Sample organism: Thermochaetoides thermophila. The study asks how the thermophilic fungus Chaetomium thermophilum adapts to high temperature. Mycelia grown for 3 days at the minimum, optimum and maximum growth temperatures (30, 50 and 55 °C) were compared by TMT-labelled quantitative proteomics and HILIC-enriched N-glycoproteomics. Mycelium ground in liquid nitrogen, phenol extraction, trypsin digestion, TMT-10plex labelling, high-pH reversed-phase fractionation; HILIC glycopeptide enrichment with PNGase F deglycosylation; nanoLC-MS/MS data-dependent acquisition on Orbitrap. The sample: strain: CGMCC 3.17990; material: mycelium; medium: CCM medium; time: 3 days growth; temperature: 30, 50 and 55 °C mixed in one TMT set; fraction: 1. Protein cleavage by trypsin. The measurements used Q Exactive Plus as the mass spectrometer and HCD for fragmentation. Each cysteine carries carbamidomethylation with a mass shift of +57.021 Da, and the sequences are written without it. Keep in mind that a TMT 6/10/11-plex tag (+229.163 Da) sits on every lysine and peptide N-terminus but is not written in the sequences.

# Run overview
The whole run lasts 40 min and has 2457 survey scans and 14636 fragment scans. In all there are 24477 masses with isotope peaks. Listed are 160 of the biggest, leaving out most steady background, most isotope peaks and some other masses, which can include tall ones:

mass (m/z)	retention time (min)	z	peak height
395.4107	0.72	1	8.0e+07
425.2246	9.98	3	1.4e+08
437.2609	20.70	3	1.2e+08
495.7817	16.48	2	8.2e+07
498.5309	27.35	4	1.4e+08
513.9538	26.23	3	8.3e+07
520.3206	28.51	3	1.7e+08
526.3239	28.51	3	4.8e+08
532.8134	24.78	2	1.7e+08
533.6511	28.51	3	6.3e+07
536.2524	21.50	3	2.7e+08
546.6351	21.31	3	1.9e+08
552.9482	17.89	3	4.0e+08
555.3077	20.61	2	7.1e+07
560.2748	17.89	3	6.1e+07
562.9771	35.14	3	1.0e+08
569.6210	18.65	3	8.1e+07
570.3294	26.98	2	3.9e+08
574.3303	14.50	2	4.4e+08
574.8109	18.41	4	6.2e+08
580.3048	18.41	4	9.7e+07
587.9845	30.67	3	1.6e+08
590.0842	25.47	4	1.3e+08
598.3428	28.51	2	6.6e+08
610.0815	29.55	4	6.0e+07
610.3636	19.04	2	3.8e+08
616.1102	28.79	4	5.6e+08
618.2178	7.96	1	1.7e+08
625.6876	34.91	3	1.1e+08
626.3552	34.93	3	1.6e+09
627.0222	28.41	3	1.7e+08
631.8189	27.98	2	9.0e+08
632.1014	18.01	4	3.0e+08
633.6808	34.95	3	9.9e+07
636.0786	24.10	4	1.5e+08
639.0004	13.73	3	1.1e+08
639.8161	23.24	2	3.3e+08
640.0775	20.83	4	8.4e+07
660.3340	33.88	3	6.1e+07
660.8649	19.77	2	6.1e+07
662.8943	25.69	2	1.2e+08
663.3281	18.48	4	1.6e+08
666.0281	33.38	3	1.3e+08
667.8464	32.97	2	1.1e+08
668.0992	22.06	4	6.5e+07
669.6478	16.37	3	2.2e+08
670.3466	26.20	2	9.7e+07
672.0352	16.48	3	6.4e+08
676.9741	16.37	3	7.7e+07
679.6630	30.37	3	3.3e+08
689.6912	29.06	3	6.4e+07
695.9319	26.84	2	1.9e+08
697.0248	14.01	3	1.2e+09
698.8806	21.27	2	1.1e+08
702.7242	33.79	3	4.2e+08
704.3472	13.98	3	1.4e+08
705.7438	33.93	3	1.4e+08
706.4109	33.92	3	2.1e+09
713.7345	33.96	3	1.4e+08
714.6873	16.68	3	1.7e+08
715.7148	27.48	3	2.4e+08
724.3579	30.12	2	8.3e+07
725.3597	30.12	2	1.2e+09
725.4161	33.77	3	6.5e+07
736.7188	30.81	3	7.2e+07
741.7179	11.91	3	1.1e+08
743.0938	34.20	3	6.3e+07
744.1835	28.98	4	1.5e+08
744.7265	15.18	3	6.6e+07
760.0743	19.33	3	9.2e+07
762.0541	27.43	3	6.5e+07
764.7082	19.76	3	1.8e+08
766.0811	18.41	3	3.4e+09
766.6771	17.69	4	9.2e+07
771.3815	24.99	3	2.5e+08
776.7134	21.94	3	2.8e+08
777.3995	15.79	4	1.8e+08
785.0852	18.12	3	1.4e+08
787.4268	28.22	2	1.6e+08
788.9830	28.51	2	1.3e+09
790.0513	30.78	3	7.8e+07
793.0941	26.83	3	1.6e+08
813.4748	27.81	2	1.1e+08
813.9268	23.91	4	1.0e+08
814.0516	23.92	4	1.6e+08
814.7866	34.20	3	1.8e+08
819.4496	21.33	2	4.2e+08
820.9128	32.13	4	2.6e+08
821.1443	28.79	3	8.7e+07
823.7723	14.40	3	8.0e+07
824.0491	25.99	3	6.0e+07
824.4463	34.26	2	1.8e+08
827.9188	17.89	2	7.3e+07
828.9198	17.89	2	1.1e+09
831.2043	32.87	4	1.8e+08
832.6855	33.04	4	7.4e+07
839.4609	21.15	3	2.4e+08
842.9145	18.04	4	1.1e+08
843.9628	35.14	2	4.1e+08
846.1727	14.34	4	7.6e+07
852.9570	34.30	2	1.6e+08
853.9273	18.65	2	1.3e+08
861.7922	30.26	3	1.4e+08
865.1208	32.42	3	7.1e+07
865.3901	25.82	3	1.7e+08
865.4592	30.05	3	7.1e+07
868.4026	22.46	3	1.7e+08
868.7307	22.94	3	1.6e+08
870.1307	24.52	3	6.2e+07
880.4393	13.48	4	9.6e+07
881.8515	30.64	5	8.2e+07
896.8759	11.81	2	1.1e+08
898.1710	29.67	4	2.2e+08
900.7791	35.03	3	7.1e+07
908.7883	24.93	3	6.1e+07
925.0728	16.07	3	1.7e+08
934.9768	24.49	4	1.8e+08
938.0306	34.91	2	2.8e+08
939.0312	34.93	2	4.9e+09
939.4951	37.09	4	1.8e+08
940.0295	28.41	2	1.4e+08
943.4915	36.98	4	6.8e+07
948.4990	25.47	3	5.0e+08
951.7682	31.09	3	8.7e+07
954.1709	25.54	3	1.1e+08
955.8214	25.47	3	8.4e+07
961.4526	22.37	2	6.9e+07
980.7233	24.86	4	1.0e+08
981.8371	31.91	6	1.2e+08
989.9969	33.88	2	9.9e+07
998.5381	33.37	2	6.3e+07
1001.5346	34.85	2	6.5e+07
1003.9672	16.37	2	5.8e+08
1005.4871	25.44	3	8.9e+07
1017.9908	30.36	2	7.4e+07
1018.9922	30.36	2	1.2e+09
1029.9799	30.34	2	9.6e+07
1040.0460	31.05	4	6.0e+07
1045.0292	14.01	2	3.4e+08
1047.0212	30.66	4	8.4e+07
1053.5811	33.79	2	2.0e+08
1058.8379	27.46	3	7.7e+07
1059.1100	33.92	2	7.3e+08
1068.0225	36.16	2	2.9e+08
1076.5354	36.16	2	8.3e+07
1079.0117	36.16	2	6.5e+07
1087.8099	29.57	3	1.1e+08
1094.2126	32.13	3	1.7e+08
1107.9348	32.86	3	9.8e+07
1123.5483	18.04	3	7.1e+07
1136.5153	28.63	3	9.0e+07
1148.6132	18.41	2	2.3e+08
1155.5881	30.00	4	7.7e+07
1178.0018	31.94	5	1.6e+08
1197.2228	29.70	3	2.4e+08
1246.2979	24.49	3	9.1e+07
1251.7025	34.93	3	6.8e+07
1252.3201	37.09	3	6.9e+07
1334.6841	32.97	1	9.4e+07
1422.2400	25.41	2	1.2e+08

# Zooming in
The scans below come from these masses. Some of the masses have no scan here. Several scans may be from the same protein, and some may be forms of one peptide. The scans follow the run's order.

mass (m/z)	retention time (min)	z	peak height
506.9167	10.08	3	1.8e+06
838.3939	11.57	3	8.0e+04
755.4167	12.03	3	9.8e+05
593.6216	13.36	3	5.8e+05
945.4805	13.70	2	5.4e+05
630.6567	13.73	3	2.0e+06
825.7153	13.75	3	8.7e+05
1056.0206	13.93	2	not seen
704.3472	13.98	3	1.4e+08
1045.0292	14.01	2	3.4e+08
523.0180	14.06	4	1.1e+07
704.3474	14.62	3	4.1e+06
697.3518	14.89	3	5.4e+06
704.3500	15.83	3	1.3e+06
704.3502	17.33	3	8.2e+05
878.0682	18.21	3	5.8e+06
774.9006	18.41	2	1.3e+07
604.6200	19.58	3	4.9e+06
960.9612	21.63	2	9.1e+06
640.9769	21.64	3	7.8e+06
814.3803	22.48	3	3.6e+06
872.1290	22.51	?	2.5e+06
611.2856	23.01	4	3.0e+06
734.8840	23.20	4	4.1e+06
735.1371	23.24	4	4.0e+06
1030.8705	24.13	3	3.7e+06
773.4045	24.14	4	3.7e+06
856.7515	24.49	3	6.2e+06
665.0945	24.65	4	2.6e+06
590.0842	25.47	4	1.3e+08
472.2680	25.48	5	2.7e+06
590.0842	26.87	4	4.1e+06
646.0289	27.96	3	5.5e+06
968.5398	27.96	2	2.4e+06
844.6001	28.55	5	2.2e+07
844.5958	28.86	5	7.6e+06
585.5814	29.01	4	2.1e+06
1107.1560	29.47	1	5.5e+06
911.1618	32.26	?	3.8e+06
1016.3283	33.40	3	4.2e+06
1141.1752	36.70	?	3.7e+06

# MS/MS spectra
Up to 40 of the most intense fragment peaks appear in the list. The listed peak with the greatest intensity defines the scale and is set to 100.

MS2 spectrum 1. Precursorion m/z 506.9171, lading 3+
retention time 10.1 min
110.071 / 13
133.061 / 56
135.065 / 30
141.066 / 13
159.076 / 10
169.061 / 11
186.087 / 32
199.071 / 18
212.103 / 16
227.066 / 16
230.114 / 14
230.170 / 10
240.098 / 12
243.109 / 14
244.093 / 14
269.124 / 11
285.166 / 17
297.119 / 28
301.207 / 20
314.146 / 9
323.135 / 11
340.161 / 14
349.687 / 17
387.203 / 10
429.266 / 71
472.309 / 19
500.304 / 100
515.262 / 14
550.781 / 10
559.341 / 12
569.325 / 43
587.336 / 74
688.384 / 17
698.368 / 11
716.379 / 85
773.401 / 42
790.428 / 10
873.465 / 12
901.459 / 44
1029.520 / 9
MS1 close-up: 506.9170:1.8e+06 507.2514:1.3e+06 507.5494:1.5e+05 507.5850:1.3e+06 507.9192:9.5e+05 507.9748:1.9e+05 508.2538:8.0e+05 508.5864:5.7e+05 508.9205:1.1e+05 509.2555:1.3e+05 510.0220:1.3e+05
Peaks accounted for:
133.061 → y1
141.066 → int(AS-H2O)
159.076 → int(AS)
186.087 → int(GQ)
212.103 → int(TQ-H2O)
230.114 → int(TQ)
230.170 → whole tag
243.109 → y2-H2O
244.093 → y2-NH3
301.207 → b1
314.146 → int(GQQ)
429.266 → b2
472.309 → a3
500.304 → b3
559.341 → a4
569.325 → b4-H2O
587.336 → b4
688.384 → a5
698.368 → b5-H2O
716.379 → b5
773.401 → b6
873.465 → a7
901.459 → b7
1029.520 → b8
Interpretation: AQASEGQQAGTQN [very high, 99%]

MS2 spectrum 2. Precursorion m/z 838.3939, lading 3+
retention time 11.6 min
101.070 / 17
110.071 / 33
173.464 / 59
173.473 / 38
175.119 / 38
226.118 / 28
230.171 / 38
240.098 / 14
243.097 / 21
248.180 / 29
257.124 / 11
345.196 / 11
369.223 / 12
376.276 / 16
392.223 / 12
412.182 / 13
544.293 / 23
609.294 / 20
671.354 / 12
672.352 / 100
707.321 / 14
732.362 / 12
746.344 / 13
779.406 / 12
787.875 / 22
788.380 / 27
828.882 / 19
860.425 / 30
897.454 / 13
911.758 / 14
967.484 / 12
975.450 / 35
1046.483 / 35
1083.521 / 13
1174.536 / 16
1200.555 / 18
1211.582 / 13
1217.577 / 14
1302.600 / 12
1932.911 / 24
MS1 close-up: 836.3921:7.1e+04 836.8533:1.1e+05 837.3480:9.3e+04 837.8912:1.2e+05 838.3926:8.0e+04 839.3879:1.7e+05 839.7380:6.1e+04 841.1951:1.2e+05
Peaks accounted for:
101.070 → Imm-Q
175.119 → y1
230.171 → whole tag
345.196 → b1
412.182 → int(PQAD)
544.293 → b3
672.352 → b4
707.321 → y13-NH3++
732.362 → y6
860.425 → y8
897.454 → b6
975.450 → y9
1046.483 → y10
1083.521 → b8
1174.536 → y11
1211.582 → b9
1302.600 → y12
Interpretation: DQAQPQADQQQAN(deam)GAAQQTER [very high, 98%]

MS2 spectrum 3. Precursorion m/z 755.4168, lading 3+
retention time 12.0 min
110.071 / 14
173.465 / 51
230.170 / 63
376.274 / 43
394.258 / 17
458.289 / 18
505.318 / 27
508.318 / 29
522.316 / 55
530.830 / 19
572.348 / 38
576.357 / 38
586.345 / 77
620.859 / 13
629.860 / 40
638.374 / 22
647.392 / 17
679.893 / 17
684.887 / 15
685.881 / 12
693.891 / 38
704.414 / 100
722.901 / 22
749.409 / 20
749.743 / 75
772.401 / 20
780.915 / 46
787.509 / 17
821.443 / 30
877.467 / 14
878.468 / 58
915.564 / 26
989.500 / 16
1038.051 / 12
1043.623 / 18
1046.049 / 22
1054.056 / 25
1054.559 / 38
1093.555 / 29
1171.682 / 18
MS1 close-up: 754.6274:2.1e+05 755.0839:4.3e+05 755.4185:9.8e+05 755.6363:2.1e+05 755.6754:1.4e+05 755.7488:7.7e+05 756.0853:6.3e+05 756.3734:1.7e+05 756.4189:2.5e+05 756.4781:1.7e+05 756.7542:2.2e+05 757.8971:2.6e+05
Peaks accounted for:
230.170 → whole tag
376.274 → y1
394.258 → b3++
458.289 → b4++
505.318 → y2
522.316 → b5++
576.357 → y3
586.345 → b6++
620.859 → b7-H2O++
629.860 → b7++
647.392 → y4
684.887 → b8-H2O++
693.891 → b8++
704.414 → y5
787.509 → b3
915.564 → b4
1043.623 → b5
1171.682 → b6
Interpretation: KAEQQQSQGN(deam)GAAEK selected as M+2 [high, 85%]

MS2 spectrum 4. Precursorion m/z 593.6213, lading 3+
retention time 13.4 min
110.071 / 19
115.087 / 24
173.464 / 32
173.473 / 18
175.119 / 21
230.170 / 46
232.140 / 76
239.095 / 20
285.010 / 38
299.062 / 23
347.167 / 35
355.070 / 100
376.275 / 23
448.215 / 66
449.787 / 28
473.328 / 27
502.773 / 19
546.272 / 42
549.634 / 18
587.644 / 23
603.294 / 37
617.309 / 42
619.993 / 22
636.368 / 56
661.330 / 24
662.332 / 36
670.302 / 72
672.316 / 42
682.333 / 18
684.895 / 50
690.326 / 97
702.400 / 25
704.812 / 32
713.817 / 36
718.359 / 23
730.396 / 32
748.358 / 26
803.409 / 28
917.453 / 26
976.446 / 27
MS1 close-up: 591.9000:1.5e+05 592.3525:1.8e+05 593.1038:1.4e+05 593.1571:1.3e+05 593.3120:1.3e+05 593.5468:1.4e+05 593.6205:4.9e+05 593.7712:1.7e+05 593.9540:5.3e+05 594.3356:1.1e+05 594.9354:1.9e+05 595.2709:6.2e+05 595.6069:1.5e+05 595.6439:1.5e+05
Peaks accounted for:
175.119 → y1
230.170 → whole tag
232.140 → y2
347.167 → y3
448.215 → y4
546.272 → b3
603.294 → b4
661.330 → y6
662.332 → a5
672.316 → b5-H2O
690.326 → b5
748.358 → y7
803.409 → b6
917.453 → b8
976.446 → y10
Interpretation: NSN(deam)GSLGGNSNVTN(deam)GR [moderate, 80%] or N(deam)SNGSLGGNSNVTN(deam)GR [very low, 15%]
Positional isomers that this scan does not fully resolve.

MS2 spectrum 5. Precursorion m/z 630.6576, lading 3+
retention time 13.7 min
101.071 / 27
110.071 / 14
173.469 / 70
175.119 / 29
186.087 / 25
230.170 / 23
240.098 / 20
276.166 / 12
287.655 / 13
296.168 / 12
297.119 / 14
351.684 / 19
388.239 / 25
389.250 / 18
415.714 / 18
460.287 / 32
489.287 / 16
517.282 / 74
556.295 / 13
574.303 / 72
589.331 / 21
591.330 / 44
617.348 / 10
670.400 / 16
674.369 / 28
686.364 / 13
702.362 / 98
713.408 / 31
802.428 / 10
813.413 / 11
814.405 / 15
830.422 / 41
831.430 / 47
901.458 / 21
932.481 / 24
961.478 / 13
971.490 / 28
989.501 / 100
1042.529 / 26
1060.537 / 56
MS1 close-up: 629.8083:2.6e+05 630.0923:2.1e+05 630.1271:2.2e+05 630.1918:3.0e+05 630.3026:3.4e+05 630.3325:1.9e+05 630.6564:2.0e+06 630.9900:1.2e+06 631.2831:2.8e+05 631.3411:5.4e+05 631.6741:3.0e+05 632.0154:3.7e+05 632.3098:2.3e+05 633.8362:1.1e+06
Peaks accounted for:
101.071 → Imm-Q
175.119 → y1
186.087 → int(GQ)
230.170 → whole tag
276.166 → y2
388.239 → b2
389.250 → y3
460.287 → y4
489.287 → a3
517.282 → b3
556.295 → b4-H2O
574.303 → b4
589.331 → y5
674.369 → a5
702.362 → b5
802.428 → a6
814.405 → y7-NH3
830.422 → b6
831.430 → y7
901.458 → b7
932.481 → y8
971.490 → y9-H2O
989.501 → y9
1042.529 → y10-H2O
1060.537 → y10
Interpretation: ASEGQQAGTQNEALTR [very high, 99%]

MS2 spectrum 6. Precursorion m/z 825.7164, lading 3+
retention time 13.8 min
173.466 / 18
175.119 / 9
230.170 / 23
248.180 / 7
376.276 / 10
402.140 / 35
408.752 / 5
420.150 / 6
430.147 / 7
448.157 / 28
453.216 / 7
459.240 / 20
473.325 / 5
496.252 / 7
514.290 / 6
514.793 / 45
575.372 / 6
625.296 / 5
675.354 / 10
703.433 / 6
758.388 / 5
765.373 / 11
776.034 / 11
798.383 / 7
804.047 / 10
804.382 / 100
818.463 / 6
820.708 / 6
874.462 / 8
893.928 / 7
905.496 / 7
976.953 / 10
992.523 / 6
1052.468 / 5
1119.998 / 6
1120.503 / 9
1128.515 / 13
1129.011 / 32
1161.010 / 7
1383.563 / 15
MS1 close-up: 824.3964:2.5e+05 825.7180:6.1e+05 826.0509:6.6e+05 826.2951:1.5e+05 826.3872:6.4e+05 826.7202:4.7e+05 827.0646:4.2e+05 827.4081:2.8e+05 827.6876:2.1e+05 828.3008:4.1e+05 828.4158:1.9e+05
Peaks accounted for:
175.119 → y1
230.170 → whole tag
408.752 → b3++
459.240 → b2
496.252 → y4
514.793 → b5++
625.296 → y5
804.382 → precursor-CH4SO+++
1383.563 → y13-CH4SO
Interpretation: NDKPDGSGGM(ox)CQEEYGTR [high, 90%]

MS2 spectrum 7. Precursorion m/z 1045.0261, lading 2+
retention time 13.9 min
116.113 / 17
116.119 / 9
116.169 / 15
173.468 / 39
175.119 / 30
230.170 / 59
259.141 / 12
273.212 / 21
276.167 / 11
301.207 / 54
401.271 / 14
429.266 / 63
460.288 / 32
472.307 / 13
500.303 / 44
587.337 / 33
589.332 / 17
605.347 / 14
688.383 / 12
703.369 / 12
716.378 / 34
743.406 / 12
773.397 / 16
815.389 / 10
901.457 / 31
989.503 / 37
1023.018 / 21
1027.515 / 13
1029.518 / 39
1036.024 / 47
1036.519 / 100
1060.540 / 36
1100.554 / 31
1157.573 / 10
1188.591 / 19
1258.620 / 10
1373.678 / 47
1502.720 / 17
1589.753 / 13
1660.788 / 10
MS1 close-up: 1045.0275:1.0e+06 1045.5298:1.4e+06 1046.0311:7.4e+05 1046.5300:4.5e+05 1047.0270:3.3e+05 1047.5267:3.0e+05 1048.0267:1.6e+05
Compared with scan 5, the neutral mass is about 199.09 Da heavier. Shared peaks include scan 5's y1, y2, y4, y5, y9 and y10. Shifted by that mass: scan 5's b2 to 587.337 (b4 here), b3 to 716.378 (b5 here), b4 to 773.397 (b6 here), b5 to 901.457 (b7 here), b6 to 1029.518 (b8 here).
Peaks accounted for:
175.119 → y1
230.170 → whole tag
259.141 → y2-NH3
273.212 → a1
276.167 → y2
301.207 → b1
401.271 → a2
429.266 → b2
460.288 → y4
472.307 → a3
500.303 → b3
587.337 → b4
589.332 → y5
688.383 → a5
703.369 → y6
716.378 → b5
773.397 → b6
901.457 → b7
989.503 → y9
1029.518 → b8
1036.024 → precursor-H2O++
1036.519 → precursor-NH3++
1060.540 → y10
1100.554 → b9
1157.573 → b10
1188.591 → y11
1258.620 → b11
1373.678 → y13
1502.720 → y14
1589.753 → y15
1660.788 → y16
Interpretation: AQASEGQQAGTQNEALTR [very high, 99%]

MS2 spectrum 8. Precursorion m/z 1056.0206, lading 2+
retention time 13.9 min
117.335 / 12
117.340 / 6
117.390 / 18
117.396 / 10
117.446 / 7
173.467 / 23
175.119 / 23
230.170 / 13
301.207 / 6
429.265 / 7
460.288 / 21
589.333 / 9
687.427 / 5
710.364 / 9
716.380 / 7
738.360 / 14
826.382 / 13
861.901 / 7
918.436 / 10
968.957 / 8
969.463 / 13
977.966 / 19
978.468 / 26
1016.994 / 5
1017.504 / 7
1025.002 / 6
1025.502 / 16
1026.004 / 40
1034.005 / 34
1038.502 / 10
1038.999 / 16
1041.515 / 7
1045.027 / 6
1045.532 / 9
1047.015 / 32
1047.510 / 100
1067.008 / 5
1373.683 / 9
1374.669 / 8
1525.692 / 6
Peaks accounted for:
175.119 → y1
230.170 → whole tag
301.207 → b1
429.265 → b2
460.288 → y4
589.333 → y5
710.364 → a5
738.360 → b5
1047.015 → precursor-H2O++
1047.510 → precursor-NH3++
1373.683 → y13
Interpretation: AQASEGQQAGTQNEALTR, carrying a sodium ion in place of a proton (+21.982 Da) at an undetermined site [low, 40%]

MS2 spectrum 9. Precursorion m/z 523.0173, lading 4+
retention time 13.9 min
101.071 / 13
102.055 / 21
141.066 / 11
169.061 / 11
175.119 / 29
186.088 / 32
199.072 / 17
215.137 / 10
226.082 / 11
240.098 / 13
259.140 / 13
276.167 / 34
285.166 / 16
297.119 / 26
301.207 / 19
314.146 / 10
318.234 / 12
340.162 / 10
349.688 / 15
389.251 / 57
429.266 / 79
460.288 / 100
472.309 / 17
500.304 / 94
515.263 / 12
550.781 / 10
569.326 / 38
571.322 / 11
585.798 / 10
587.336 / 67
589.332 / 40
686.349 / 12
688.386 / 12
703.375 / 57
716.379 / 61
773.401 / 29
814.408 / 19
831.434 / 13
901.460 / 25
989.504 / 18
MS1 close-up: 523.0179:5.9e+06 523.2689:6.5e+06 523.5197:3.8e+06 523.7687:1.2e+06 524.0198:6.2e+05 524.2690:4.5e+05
The same neutral mass as scan 7, in a different charge state and at about the same time. Recurring here: that scan's b6, b7, y1, y2, y4, y5, y6 and y9.
Peaks accounted for:
101.071 → Imm-Q
102.055 → Imm-E
175.119 → y1
186.088 → int(GQ)
215.137 → int(LT)
259.140 → y2-NH3
276.167 → y2
301.207 → b1
314.146 → int(GQQ)
389.251 → y3
429.266 → b2
460.288 → y4
472.309 → a3
500.304 → b3
569.326 → b4-H2O
571.322 → y5-H2O
585.798 → y11-H2O++
587.336 → b4
589.332 → y5
686.349 → y6-NH3
688.386 → a5
703.375 → y6
716.379 → b5
773.401 → b6
814.408 → y7-NH3
831.434 → y7
901.460 → b7
989.504 → y9
Interpretation: AQASEGQQAGTQNEALTR [very high, 99%]

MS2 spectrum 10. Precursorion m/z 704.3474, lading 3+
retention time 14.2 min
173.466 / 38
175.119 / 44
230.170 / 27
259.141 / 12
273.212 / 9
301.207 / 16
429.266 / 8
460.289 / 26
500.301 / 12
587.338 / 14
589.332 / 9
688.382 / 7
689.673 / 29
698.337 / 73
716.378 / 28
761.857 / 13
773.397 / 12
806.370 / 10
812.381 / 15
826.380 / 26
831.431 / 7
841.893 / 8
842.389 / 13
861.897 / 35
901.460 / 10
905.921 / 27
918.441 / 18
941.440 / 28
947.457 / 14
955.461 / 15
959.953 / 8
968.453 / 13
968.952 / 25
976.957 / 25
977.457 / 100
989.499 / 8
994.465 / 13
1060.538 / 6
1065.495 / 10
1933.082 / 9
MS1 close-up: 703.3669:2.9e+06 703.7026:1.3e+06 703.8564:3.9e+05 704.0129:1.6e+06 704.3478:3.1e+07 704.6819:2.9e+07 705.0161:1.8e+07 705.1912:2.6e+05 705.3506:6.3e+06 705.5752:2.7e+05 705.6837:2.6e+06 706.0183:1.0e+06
Peaks accounted for: none made
Interpretation: not identified

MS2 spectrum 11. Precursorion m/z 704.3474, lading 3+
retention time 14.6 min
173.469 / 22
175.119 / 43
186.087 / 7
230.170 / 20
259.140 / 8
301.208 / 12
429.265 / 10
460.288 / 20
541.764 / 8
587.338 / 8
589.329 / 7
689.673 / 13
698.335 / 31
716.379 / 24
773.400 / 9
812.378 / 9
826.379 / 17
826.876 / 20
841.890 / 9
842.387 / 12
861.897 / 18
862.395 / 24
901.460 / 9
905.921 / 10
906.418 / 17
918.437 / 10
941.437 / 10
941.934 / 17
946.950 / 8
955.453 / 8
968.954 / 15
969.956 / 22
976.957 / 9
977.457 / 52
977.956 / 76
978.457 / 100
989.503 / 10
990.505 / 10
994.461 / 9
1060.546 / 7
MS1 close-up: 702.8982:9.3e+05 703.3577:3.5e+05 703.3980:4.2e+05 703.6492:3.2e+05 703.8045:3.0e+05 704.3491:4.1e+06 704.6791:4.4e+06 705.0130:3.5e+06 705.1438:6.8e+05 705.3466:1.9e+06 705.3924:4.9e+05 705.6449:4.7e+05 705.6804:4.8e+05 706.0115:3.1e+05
Peaks accounted for: none made
Interpretation: no confident match

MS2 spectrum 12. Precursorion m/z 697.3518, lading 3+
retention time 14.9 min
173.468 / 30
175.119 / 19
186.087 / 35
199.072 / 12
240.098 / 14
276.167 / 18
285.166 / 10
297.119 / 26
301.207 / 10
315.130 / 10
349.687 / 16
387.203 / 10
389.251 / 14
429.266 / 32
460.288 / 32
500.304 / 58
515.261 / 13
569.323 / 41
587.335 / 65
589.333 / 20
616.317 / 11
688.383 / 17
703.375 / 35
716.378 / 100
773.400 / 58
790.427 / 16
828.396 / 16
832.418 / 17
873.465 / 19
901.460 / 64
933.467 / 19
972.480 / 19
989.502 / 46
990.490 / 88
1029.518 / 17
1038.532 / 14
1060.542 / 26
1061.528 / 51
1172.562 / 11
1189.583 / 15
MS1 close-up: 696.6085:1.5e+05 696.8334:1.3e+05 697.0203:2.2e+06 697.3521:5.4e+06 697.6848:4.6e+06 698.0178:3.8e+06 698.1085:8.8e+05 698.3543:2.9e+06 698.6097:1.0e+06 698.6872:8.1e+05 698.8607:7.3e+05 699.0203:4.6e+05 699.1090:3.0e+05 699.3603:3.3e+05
Against scan 9, this peptide measures about 0.99 Da heavier. Recurring here: scan 9's b6, b7, y1, y2, y3, y4, y5 and y6. Moved by the same mass: that scan's y7 to 832.418, y9 to 990.490.
Peaks accounted for:
175.119 → y1
186.087 → int(GQ)
276.167 → y2
297.119 → int(EGQ-H2O)
301.207 → b1
315.130 → int(EGQ)
389.251 → y3
429.266 → b2
460.288 → y4
500.304 → b3
569.323 → b4-H2O
587.335 → b4
589.333 → y5
688.383 → a5
703.375 → y6
716.378 → b5
773.400 → b6
832.418 → y7
873.465 → a7
901.460 → b7
933.467 → y8
972.480 → y9-H2O
990.490 → y9
1029.518 → b8
1061.528 → y10
1172.562 → y11-NH3
1189.583 → y11
Interpretation: AQASEGQQAGTQ(deam)NEALTR [high, 85%] or AQASEGQQAGTQN(deam)EALTR [very low, 10%]
Positional isomers that this scan does not fully resolve.

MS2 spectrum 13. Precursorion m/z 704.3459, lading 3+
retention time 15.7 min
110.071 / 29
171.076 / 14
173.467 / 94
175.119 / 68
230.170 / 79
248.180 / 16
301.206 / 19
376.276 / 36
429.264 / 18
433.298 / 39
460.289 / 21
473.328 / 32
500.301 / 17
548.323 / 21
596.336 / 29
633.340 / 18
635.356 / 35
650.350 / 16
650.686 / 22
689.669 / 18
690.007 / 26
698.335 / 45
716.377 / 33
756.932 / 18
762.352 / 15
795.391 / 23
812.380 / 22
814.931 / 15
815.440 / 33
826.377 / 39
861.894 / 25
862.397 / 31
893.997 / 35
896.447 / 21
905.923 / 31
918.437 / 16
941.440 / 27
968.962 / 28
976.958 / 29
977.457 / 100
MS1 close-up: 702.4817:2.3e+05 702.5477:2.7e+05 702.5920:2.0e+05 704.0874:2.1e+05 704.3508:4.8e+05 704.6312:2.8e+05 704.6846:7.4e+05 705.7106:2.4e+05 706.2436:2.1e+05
Peaks accounted for:
175.119 → y1
230.170 → whole tag
301.206 → b1
429.264 → b2
460.289 → y4
500.301 → b3
698.335 → precursor-H2O+++
795.391 → b6
905.923 → y17++
Interpretation: AQASEGQQAGTQNEALTR with a sodium ion in place of a proton (+21.982 Da) (unlocalised) [low, 40%]

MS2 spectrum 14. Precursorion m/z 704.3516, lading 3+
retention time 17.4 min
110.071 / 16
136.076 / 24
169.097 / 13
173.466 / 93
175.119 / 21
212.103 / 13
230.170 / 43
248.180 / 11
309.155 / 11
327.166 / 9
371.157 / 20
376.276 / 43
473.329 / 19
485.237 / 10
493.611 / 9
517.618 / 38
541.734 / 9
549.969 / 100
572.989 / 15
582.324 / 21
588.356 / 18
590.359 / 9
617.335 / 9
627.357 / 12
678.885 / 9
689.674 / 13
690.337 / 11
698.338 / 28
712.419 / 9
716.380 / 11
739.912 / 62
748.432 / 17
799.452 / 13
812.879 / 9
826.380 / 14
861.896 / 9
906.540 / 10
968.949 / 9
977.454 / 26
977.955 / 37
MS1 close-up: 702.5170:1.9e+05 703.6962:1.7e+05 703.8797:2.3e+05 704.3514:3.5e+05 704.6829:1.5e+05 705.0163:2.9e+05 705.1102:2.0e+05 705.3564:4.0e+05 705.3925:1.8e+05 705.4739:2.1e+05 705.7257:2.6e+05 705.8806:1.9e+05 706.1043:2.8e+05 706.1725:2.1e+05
Peaks accounted for: none made
Interpretation: none found

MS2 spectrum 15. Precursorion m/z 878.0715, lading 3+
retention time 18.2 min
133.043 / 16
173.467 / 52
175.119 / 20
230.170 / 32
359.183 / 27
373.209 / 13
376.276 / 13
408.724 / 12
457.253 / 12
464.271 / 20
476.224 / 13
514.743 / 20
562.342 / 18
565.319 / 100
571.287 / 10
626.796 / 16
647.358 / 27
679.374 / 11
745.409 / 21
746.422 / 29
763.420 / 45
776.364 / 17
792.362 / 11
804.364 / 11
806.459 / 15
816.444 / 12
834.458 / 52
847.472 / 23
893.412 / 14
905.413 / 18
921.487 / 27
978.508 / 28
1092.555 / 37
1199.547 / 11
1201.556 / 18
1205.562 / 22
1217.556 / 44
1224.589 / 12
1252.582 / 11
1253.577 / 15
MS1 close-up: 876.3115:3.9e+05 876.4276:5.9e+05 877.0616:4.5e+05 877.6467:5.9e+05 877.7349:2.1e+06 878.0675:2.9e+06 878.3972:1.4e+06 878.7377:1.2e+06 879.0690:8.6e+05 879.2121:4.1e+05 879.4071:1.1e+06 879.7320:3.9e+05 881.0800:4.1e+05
Peaks accounted for:
175.119 → y1
230.170 → whole tag
776.364 → b5
Interpretation: SDSEQYSNSAPEEISASPSSSSR selected as M+1 [low, 55%]

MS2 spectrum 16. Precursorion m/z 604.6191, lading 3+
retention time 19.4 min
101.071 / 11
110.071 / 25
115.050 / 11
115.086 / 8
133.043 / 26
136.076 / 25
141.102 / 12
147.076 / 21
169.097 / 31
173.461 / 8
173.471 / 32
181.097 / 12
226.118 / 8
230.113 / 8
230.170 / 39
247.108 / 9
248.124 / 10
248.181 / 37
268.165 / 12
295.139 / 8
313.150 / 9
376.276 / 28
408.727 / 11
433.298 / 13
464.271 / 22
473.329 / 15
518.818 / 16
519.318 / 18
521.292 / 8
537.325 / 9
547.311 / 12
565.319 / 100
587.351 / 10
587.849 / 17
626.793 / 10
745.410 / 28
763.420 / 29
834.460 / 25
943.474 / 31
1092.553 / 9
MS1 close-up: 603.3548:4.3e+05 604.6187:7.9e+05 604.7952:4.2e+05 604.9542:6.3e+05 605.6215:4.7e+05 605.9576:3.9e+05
Peaks accounted for:
101.071 → Imm-Q
133.043 → Imm-C(cam)
147.076 → y1
230.113 → y2-H2O
230.170 → whole tag
248.124 → y2
295.139 → int(PSQ-H2O)
313.150 → int(PSQ)
464.271 → b2
537.325 → a3
547.311 → b3-H2O
565.319 → b3
745.410 → b5-H2O
763.420 → b5
834.460 → b6
1092.553 → b9
Interpretation: SFTPTASGNCPSQTQ [very high, 99%]

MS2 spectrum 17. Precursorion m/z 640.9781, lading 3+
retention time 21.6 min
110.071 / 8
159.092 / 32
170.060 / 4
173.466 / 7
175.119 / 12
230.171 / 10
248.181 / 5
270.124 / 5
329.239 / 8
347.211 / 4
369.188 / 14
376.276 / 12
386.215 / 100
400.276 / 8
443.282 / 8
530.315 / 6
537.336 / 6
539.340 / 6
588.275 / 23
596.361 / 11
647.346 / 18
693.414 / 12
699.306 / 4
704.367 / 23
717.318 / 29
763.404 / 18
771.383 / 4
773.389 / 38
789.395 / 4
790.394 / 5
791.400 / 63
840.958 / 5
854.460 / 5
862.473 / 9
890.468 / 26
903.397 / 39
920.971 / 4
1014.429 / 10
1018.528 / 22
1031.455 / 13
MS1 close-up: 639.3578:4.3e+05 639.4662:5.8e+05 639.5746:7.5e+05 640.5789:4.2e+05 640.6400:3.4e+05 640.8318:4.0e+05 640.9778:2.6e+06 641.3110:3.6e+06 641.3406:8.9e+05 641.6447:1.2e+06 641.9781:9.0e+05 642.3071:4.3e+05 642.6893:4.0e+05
Peaks accounted for:
159.092 → Imm-W
175.119 → y1
230.171 → whole tag
329.239 → b1
369.188 → y3-NH3
386.215 → y3
443.282 → b2
530.315 → b3
588.275 → y5
699.306 → y6-H2O
717.318 → y6
771.383 → b6-H2O
789.395 → b6
790.394 → b6 M+1
791.400 → b6 M+2
903.397 → y7
1014.429 → y8-NH3
1031.455 → y8
Interpretation: VNSN(deam)GSVQWESDPNR selected as M+2 [high, 90%]

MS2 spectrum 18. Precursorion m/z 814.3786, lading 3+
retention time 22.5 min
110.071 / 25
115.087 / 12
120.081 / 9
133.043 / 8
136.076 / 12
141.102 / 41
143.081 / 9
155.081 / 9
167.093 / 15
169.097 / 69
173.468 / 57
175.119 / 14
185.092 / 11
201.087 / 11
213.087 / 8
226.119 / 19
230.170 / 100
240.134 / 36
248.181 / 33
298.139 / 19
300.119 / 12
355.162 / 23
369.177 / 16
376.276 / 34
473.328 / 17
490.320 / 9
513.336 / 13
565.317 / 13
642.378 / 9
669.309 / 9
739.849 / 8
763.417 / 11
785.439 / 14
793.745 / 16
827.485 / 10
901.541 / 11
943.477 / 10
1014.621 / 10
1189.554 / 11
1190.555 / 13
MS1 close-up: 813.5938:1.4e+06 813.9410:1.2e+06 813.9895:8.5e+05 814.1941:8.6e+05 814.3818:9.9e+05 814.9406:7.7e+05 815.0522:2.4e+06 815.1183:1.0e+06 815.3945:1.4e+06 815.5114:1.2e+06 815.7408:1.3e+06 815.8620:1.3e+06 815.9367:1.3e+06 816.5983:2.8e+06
Peaks accounted for:
120.081 → Imm-F
133.043 → Imm-C(cam)
175.119 → y1
230.170 → whole tag
565.317 → b3
763.417 → b5
1189.554 → y10
1190.555 → y10 M+1
Interpretation: SFTPTASGNCPSQTQEASWR [low, 60%]

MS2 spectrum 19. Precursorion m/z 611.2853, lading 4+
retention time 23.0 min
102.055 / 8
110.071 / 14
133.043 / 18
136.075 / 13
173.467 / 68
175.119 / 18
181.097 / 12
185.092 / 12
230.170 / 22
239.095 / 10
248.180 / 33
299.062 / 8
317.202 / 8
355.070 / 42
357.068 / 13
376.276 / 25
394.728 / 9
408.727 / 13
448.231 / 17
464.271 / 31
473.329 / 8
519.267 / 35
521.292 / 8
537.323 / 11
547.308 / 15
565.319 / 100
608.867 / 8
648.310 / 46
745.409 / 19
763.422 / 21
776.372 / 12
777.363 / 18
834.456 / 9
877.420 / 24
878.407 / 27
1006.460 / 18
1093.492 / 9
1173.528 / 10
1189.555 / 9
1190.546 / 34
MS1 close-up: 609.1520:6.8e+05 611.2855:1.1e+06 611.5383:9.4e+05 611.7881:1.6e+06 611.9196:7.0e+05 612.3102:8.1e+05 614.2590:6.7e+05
Against scan 16, this peptide measures about 630.28 Da heavier. Recurring here: that scan's b2, b3, b5 and b6.
Peaks accounted for:
102.055 → Imm-E
133.043 → Imm-C(cam)
175.119 → y1
185.092 → int(PS)
230.170 → whole tag
317.202 → b1
448.231 → y3
464.271 → b2
519.267 → y4
537.323 → a3
547.308 → b3-H2O
565.319 → b3
648.310 → y5
745.409 → b5-H2O
763.422 → b5
776.372 → y6
834.456 → b6
877.420 → y7
1006.460 → y8
1093.492 → y9
1173.528 → y10-NH3
1190.546 → y10
Interpretation: SFTPTASGNCPSQ(deam)TQEASWR [moderate, 80%] or SFTPTASGNCPSQTQ(deam)EASWR [very low, 15%]
Positional isomers that this scan does not fully resolve.

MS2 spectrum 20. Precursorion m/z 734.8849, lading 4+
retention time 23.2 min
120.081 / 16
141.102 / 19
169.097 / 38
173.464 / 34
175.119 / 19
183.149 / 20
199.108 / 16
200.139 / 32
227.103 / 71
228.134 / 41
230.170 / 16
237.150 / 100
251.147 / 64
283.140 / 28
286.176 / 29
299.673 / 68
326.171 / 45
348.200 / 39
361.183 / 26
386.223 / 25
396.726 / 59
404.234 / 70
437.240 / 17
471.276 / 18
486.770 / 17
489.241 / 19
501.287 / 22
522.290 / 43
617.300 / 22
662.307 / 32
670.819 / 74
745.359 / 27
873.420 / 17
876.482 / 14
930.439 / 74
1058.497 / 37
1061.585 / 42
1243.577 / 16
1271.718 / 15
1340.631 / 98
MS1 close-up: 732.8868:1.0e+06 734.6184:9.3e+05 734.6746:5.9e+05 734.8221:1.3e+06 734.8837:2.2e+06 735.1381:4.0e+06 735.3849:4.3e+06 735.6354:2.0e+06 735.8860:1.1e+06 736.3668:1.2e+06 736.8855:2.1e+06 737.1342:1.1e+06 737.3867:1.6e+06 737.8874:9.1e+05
Peaks accounted for:
141.102 → int(AP-CO)
169.097 → int(AP)
175.119 → y1
199.108 → int(PT)
227.103 → int(PE)
230.170 → whole tag
283.140 → int(PGQ)
326.171 → int(PEV)
361.183 → y3
386.223 → b2-H2O
404.234 → b2
437.240 → int(PLPE)
489.241 → y4
501.287 → b3
617.300 → y5
662.307 → y12-NH3++
670.819 → y12++
745.359 → y6
873.420 → y7
930.439 → y8
1058.497 → y9
1061.585 → b9
1243.577 → y11
1271.718 → b11
1340.631 → y12
Interpretation: SSPPPPPTAPLPEVPGQQGQQQQGER [very high, 99%]

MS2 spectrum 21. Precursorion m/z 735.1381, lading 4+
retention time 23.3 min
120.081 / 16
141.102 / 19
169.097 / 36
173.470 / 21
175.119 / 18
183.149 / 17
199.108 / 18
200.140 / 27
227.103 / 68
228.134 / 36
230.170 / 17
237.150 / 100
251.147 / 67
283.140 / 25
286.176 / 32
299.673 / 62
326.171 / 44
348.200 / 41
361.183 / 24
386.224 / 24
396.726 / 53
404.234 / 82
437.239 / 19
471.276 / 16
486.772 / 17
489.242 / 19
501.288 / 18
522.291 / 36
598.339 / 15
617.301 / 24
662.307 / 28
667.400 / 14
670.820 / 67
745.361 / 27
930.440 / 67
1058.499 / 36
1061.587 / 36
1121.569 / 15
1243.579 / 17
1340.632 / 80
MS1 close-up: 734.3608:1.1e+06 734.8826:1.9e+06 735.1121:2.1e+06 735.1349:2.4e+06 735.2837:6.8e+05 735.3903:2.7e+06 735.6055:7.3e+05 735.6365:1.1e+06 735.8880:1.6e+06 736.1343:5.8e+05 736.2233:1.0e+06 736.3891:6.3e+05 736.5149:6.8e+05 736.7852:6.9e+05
Peaks accounted for:
141.102 → int(AP-CO)
169.097 → int(AP)
175.119 → y1
199.108 → int(PT)
227.103 → int(PE)
230.170 → whole tag
283.140 → int(PGQ)
326.171 → int(PEV)
361.183 → y3
386.224 → b2-H2O
404.234 → b2
437.239 → int(PLPE)
489.242 → y4
501.288 → b3
598.339 → b4
617.301 → y5
662.307 → y12-NH3++
670.820 → y12++
745.361 → y6
930.440 → y8
1058.499 → y9
1061.587 → b9
1121.569 → y21++
1243.579 → y11
1340.632 → y12
Interpretation: SSPPPPPTAPLPEVPGQQGQQQQGER selected as M+1 [very high, 99%]

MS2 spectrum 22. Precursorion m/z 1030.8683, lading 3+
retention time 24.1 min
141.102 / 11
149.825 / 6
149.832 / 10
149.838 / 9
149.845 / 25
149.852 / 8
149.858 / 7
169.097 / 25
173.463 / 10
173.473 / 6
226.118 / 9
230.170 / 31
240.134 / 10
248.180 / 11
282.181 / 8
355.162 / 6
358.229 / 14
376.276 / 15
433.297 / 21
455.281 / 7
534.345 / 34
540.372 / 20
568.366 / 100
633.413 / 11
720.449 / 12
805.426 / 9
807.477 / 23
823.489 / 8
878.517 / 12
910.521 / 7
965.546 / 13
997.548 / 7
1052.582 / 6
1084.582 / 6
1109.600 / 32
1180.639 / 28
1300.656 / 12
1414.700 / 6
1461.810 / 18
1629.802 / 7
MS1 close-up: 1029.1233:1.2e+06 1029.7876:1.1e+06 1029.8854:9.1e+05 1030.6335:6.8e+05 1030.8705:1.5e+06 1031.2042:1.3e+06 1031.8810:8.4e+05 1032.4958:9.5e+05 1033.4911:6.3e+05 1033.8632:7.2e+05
Peaks accounted for:
141.102 → int(AP-CO)
169.097 → int(AP)
230.170 → whole tag
282.181 → int(API)
358.229 → b2
376.276 → y1
433.297 → y2
455.281 → b3
534.345 → y3
540.372 → a4
568.366 → b4
633.413 → y4
720.449 → y5
807.477 → y6
823.489 → b7
878.517 → y7
910.521 → b8
965.546 → y8
997.548 → b9
1052.582 → y9
1084.582 → b10
1109.600 → y10
1180.639 → y11
1300.656 → b12
1414.700 → b13
1461.810 → y14
1629.802 → b15
Interpretation: GAPIPGTSSSSENNTPAIAGSSASSVTGK [very high, 99%]

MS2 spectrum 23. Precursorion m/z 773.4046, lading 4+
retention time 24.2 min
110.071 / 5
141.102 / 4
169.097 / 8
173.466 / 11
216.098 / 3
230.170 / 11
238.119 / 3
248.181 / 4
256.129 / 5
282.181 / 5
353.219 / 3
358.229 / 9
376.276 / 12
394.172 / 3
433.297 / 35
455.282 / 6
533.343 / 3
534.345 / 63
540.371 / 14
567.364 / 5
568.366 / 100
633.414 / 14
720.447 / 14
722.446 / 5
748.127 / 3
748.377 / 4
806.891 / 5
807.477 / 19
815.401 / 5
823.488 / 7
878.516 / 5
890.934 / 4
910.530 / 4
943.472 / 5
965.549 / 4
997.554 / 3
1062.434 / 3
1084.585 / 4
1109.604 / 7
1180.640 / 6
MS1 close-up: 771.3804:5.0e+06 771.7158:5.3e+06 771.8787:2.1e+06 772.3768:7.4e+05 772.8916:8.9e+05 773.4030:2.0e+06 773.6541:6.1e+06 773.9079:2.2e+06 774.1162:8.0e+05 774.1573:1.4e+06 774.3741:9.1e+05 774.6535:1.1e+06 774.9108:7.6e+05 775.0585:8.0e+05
The same neutral mass as scan 22, in a different charge state and at about the same time. The peaks in common include that scan's y3, y4, y5, y6, y7, y8, y10 and y11.
Peaks accounted for:
141.102 → int(AP-CO)
169.097 → int(AP)
216.098 → int(NT)
230.170 → whole tag
238.119 → int(PGT-H2O)
256.129 → int(PGT)
282.181 → int(API)
353.219 → int(PAIA)
358.229 → b2
376.276 → y1
433.297 → y2
455.282 → b3
534.345 → y3
540.371 → a4
568.366 → b4
633.414 → y4
720.447 → y5
722.446 → b6
807.477 → y6
823.488 → b7
878.516 → y7
910.530 → b8
965.549 → y8
997.554 → b9
1084.585 → b10
1109.604 → y10
1180.640 → y11
Interpretation: GAPIPGTSSSSENNTPAIAGSSASSVTGK [very high, 99%]

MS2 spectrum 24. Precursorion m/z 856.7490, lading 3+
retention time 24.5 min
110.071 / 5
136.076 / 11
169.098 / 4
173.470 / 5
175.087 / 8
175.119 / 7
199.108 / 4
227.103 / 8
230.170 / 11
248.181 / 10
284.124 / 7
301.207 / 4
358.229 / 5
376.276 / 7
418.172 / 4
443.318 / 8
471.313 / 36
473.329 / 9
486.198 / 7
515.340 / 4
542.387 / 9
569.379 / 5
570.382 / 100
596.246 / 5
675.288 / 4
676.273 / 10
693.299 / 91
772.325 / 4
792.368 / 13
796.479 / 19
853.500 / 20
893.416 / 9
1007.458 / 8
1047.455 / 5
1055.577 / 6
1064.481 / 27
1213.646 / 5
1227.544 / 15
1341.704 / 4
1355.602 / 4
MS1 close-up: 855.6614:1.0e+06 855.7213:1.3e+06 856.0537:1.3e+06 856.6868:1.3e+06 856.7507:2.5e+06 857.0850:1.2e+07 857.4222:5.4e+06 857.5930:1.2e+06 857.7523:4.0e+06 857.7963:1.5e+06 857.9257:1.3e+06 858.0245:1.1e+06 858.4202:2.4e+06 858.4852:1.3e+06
Peaks accounted for:
136.076 → Imm-Y
175.119 → y1
199.108 → int(PE-CO)
227.103 → int(PE)
230.170 → whole tag
284.124 → int(PEG)
301.207 → b1
358.229 → b2
418.172 → int(GW(ox)SA)
443.318 → a3
471.313 → b3
486.198 → int(PEGW(ox))
542.387 → a4
570.382 → b4
596.246 → y5
675.288 → y6-H2O
676.273 → y6-NH3
693.299 → y6
792.368 → y7
796.479 → b6
853.500 → b7
893.416 → y8
1007.458 → y9
1047.455 → y10-NH3
1055.577 → b8
1064.481 → y10
1213.646 → b10
1227.544 → y11
1341.704 → b11
1355.602 → y12
Interpretation: AGIVPEGW(ox)SAQYGNTVPSSCSR [high, 90%]

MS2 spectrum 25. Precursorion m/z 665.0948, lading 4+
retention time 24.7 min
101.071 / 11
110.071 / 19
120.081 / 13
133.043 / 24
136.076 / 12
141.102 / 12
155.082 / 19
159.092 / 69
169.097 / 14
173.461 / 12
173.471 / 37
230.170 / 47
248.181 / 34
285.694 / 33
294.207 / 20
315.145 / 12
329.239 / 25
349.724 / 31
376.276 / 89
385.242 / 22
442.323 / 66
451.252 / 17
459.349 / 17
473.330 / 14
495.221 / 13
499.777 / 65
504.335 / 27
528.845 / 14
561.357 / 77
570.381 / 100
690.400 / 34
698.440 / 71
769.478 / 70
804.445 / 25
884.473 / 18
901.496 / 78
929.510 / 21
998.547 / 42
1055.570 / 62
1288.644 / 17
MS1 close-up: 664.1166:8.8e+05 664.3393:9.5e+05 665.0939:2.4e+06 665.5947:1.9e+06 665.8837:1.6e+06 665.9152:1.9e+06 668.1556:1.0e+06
Peaks accounted for:
101.071 → Imm-Q
133.043 → Imm-C(cam)
155.082 → int(GP)
159.092 → Imm-W
230.170 → whole tag
315.145 → int(QW)
329.239 → b1
376.276 → y1
442.323 → b2
451.252 → y6++
495.221 → int(PPNEG)
499.777 → y7++
504.335 → y2
561.357 → y3
570.381 → b3
690.400 → y4
698.440 → b4
769.478 → b5
804.445 → y5
884.473 → y6-NH3
901.496 → y6
929.510 → b6
998.547 → y7
1055.570 → y8
1288.644 → b10
Interpretation: VLQQACSSGQWQGPPNEGQK [very high, 99%]

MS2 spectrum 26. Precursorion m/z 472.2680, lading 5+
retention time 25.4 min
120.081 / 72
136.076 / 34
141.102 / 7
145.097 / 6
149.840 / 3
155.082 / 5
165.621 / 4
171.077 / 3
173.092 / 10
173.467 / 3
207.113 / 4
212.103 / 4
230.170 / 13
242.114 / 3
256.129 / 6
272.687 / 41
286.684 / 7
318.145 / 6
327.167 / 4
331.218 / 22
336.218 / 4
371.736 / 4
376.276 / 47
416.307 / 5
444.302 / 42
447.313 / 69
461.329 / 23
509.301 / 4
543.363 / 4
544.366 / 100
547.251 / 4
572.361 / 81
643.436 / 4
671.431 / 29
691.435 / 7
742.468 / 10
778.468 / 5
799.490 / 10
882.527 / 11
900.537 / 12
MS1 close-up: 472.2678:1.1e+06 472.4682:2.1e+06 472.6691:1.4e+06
Peaks accounted for:
120.081 → Imm-F
136.076 → Imm-Y
145.097 → int(AT-CO)
155.082 → int(AT-H2O)
173.092 → int(AT)
230.170 → whole tag
272.687 → y3++
331.218 → b1
376.276 → y1
416.307 → a2
444.302 → b2
447.313 → y2
544.366 → y3
572.361 → b3
643.436 → a4
671.431 → b4
691.435 → y4
742.468 → b5
778.468 → y5
799.490 → b6
882.527 → b7-H2O
900.537 → b7
Interpretation: TLQVAGTYATATATSFPAK [very high, 99%]

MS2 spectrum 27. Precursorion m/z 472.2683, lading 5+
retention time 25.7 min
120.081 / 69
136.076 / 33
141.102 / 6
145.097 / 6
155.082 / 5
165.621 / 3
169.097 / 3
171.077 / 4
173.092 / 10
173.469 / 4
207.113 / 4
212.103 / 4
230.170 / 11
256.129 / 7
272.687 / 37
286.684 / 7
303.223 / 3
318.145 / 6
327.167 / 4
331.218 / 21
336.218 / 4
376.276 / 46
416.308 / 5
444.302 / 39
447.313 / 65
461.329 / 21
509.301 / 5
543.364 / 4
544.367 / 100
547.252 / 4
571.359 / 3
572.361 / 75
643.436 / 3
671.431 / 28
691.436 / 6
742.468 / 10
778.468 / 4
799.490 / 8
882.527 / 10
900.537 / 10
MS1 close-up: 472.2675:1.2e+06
The same precursor as scan 26 and at about the same time. The peaks in common include that scan's b6, b7, y1, y2, y3, y3++, y4 and y5.
Peaks accounted for:
120.081 → Imm-F
136.076 → Imm-Y
141.102 → int(PA-CO)
145.097 → int(AT-CO)
155.082 → int(AT-H2O)
169.097 → int(PA)
173.092 → int(AT)
230.170 → whole tag
272.687 → y3++
303.223 → a1
331.218 → b1
376.276 → y1
416.308 → a2
444.302 → b2
447.313 → y2
544.367 → y3
572.361 → b3
643.436 → a4
671.431 → b4
691.436 → y4
742.468 → b5
778.468 → y5
799.490 → b6
882.527 → b7-H2O
900.537 → b7
Interpretation: TLQVAGTYATATATSFPAK [very high, 99%]

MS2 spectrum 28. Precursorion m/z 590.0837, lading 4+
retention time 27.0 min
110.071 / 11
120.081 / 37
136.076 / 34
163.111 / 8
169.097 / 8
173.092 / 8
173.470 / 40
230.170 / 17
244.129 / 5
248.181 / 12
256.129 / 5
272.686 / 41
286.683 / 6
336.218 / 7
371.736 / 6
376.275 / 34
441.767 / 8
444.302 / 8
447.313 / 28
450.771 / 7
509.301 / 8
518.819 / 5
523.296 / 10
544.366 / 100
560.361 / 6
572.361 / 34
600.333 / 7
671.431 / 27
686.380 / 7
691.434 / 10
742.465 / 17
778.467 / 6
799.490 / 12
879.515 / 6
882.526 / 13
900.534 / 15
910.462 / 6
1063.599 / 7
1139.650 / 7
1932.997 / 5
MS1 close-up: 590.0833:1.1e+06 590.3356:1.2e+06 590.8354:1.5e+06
Same neutral mass as scan 27, at another charge. Recurring here: scan 27's b6, b7, y1, y2, y3, y3++, y4 and y5.
Peaks accounted for:
120.081 → Imm-F
136.076 → Imm-Y
169.097 → int(PA)
173.092 → int(AT)
230.170 → whole tag
244.129 → int(ATA)
272.686 → y3++
376.275 → y1
444.302 → b2
447.313 → y2
544.366 → y3
572.361 → b3
671.431 → b4
691.434 → y4
742.465 → b5
778.467 → y5
799.490 → b6
879.515 → y6
882.526 → b7-H2O
900.534 → b7
1063.599 → b8
Interpretation: TLQVAGTYATATATSFPAK [very high, 99%]

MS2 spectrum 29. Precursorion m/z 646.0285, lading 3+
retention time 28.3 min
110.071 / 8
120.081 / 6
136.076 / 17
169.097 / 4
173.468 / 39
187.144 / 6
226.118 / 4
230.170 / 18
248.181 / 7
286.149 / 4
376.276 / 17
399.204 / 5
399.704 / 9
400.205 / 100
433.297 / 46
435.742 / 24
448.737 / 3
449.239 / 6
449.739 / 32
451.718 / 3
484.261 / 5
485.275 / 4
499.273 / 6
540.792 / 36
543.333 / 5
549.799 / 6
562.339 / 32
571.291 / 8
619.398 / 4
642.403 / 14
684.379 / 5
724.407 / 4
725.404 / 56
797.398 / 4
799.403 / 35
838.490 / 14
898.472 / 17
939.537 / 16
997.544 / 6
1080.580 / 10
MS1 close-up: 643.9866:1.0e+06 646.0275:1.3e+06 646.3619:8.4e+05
Peaks accounted for:
110.071 → Imm-H
136.076 → Imm-Y
230.170 → whole tag
376.276 → y1
399.204 → b5++
399.704 → b5++ M+1
400.205 → b5++ M+2
433.297 → y2
448.737 → b6++
449.239 → b6++ M+1
449.739 → b6++ M+2
562.339 → y3
725.404 → y4
797.398 → b5
838.490 → y5
939.537 → y6
Interpretation: N(deam)HSLDVVTIYEGK selected as M+2 [high, 90%]

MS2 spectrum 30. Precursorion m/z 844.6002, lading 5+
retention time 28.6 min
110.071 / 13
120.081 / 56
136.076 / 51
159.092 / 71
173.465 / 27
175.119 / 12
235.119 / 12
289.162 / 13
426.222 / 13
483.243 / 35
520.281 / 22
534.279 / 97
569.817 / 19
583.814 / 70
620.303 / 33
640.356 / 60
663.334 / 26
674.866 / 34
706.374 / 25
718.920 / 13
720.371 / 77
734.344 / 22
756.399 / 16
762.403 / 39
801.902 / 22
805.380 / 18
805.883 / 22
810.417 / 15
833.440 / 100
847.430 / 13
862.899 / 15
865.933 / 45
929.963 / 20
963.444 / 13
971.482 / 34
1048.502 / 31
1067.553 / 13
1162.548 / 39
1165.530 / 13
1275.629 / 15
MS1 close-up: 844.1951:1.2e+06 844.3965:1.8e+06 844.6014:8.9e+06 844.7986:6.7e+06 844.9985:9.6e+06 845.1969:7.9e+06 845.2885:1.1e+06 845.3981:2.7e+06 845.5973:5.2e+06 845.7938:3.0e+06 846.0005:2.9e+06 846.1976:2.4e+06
Peaks accounted for:
110.071 → Imm-H
120.081 → Imm-F
136.076 → Imm-Y
159.092 → Imm-W
175.119 → y1
235.119 → int(PH)
289.162 → y2
426.222 → y3
483.243 → y4
534.279 → b8++
583.814 → b9++
620.303 → y5
640.356 → b10++
663.334 → b4
720.371 → b11++
734.344 → y6
762.403 → b5
801.902 → b12++
805.883 → y14++
833.440 → b6
847.430 → y7
862.899 → y15++
865.933 → b13++
929.963 → b14++
963.444 → y17++
971.482 → b15-H2O++
1048.502 → y9
1067.553 → b8
1162.548 → y10
1275.629 → y11
Interpretation: ACTTVAPHVLCYQQTFWNSNGN(deam)YINSNLNHGHNR selected as M+1 [very low, 35%] or ACTTVAPHVLCYQQTFWN(deam)SN(deam)GNYINSNLNHGHNR [very low, 25%] or ACTTVAPHVLCYQQTFWN(deam)SNGNYINSNLNHGHNR selected as M+1 [very low, 15%]

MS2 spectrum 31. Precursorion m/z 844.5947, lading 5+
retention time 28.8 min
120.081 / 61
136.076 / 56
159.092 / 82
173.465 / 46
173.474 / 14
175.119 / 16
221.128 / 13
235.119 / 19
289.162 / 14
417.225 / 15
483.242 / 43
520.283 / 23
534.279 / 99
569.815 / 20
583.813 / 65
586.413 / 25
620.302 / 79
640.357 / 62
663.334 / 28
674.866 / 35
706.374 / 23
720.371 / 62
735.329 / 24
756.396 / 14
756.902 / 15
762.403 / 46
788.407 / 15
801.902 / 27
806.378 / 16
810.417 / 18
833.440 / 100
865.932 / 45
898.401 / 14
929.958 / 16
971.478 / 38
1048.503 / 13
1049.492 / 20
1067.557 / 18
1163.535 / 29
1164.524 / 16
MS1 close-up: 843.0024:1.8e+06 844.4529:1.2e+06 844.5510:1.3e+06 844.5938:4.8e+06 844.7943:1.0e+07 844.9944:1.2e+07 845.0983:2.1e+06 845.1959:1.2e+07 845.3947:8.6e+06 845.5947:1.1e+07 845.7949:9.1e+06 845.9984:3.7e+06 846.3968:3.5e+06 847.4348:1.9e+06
Peaks accounted for:
120.081 → Imm-F
136.076 → Imm-Y
159.092 → Imm-W
175.119 → y1
235.119 → int(PH)
289.162 → y2
483.242 → y4
534.279 → b8++
583.813 → b9++
620.302 → y5
640.357 → b10++
663.334 → b4
720.371 → b11++
735.329 → y6
762.403 → b5
801.902 → b12++
833.440 → b6
865.932 → b13++
929.958 → b14++
971.478 → b15-H2O++
1049.492 → y9
1067.557 → b8
1163.535 → y10
Interpretation: ACTTVAPHVLCYQQTFWNSN(deam)GNYINSNLN(deam)HGHNR [low, 40%] or ACTTVAPHVLCYQQTFWNSNGN(deam)YINSNLN(deam)HGHNR [very low, 15%] or ACTTVAPHVLCYQQTFWNSNGNYIN(deam)SNLN(deam)HGHNR [very low, 15%] or ACTTVAPHVLCYQQTFWN(deam)SNGNYINSNLN(deam)HGHNR [very low, 10%]
Positional isomers that this scan does not fully resolve.

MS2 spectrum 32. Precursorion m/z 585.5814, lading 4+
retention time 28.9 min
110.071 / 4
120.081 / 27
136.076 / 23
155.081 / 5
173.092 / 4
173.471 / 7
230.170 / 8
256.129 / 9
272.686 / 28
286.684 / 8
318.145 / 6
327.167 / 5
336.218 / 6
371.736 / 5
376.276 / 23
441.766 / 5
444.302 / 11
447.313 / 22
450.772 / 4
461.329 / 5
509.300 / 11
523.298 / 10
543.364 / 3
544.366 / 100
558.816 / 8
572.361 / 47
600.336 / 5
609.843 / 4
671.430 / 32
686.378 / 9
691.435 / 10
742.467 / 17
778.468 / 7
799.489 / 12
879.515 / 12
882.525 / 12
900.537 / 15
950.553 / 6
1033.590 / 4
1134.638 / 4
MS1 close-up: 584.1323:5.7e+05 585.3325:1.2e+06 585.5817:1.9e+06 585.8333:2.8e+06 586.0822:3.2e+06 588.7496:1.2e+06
Peaks accounted for: none made
Interpretation: unidentified

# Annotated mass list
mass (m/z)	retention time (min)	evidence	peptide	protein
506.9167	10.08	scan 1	AQASEGQQAGTQN	Putative tropomyosin protein (G0S7E8)
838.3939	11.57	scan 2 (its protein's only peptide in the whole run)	DQAQPQADQQQAN(deam)GAAQQTER	Putative chromatin structure remodeling complex protein (G0S882) (rests on one peptide)
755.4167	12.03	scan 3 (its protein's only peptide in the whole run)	KAEQQQSQGN(deam)GAAEK selected as M+2	Putative phosphatidylinositol transporter protein (G0S2K5) (rests on one peptide)
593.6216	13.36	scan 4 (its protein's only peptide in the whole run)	NSN(deam)GSLGGNSNVTN(deam)GR (site uncertain)	Ornithine decarboxylase antizyme (G0S9Y9) (rests on one peptide)
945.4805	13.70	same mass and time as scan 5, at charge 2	ASEGQQAGTQNEALTR	Putative tropomyosin protein (G0S7E8)
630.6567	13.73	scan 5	ASEGQQAGTQNEALTR	Putative tropomyosin protein (G0S7E8)
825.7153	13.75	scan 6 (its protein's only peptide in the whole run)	NDKPDGSGGM(ox)CQEEYGTR	chitinase (G0S2M6) (rests on one peptide)
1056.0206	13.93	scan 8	AQASEGQQAGTQNEALTR and a sodium ion in place of a proton (+21.982 Da), position not fixed by the fragments (only a guess)	Putative tropomyosin protein (G0S7E8), if the peptide is right
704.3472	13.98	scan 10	unlabelled	-
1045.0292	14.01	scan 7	AQASEGQQAGTQNEALTR	Putative tropomyosin protein (G0S7E8)
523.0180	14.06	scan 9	AQASEGQQAGTQNEALTR	Putative tropomyosin protein (G0S7E8)
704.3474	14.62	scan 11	unlabelled	-
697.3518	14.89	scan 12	AQASEGQQAGTQ(deam)NEALTR (site uncertain)	Putative tropomyosin protein (G0S7E8)
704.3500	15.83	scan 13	AQASEGQQAGTQNEALTR with a sodium ion in place of a proton (+21.982 Da); the site is not settled (only a guess)	Putative tropomyosin protein (G0S7E8), if the peptide is right
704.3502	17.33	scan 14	unlabelled	-
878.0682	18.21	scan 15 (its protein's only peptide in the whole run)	SDSEQYSNSAPEEISASPSSSSR selected as M+1 (uncertain)	Mitochondrial inner membrane protein oxa1-like protein (G0SH89), if the peptide is right (rests on one peptide)
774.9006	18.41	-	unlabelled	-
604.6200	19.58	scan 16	SFTPTASGNCPSQTQ	Glucoamylase (G0RZA2)
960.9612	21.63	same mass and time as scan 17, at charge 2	VNSN(deam)GSVQWESDPNR selected as M+2	Glucoamylase (G0RZA2)
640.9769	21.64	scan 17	VNSN(deam)GSVQWESDPNR selected as M+2	Glucoamylase (G0RZA2)
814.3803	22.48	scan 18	SFTPTASGNCPSQTQEASWR (uncertain)	Glucoamylase (G0RZA2), if the peptide is right
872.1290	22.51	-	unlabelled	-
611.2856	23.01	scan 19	SFTPTASGNCPSQ(deam)TQEASWR (site uncertain)	Glucoamylase (G0RZA2)
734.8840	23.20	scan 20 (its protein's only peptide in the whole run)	SSPPPPPTAPLPEVPGQQGQQQQGER	Uncharacterized protein (G0RY55) (rests on one peptide)
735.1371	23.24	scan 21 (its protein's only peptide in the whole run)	SSPPPPPTAPLPEVPGQQGQQQQGER selected as M+1	Uncharacterized protein (G0RY55) (rests on one peptide)
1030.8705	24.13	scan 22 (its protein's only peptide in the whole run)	GAPIPGTSSSSENNTPAIAGSSASSVTGK	Putative pre-mRNA splicing protein (G0S754) (rests on one peptide)
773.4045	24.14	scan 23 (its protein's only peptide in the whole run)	GAPIPGTSSSSENNTPAIAGSSASSVTGK	Putative pre-mRNA splicing protein (G0S754) (rests on one peptide)
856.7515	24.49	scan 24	AGIVPEGW(ox)SAQYGNTVPSSCSR	Glucoamylase (G0RZA2)
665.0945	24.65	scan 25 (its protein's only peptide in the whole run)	VLQQACSSGQWQGPPNEGQK	lytic cellulose monooxygenase (C4-dehydrogenating) (G0S4L0) (rests on one peptide)
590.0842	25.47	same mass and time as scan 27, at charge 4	TLQVAGTYATATATSFPAK	Glucoamylase (G0RZA2)
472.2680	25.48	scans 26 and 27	TLQVAGTYATATATSFPAK	Glucoamylase (G0RZA2)
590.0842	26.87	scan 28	TLQVAGTYATATATSFPAK	Glucoamylase (G0RZA2)
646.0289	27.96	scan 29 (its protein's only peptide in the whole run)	N(deam)HSLDVVTIYEGK selected as M+2	chitinase (G0S2M6) (rests on one peptide)
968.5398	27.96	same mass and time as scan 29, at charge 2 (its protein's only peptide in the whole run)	N(deam)HSLDVVTIYEGK selected as M+2	chitinase (G0S2M6) (rests on one peptide)
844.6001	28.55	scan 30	ACTTVAPHVLCYQQTFWNSNGN(deam)YINSNLNHGHNR selected as M+1 (only a guess)	Glucoamylase (G0RZA2), if the peptide is right
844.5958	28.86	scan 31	ACTTVAPHVLCYQQTFWNSN(deam)GNYINSNLN(deam)HGHNR (only a guess)	Glucoamylase (G0RZA2), if the peptide is right
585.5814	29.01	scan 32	unlabelled	-
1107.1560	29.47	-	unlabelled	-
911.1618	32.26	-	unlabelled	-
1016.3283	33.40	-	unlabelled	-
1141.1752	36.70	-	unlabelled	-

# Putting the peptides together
- Scans 1, 5, 7, 9 and 12: 3 peptides of Putative tropomyosin protein (CTHT_0027890, G0S7E8, Chaetomium thermophilum). These scans cover residues 69-86 of its 161 residues. Scans 8 and 13 may belong here too.
- Scans 6 and 29: 2 peptides of chitinase (CTHT_0017780, G0S2M6, Chaetomium thermophilum). These scans cover residues 195-207 and 448-465 of its 1842 residues.
- Scans 16, 17, 19, 24, 26, 27 and 28: 5 peptides of Glucoamylase (CTHT_0002240, G0RZA2, Chaetomium thermophilum). These scans cover residues 501-541 and 633-667 of its 667 residues. Scans 18, 30 and 31 may belong here too.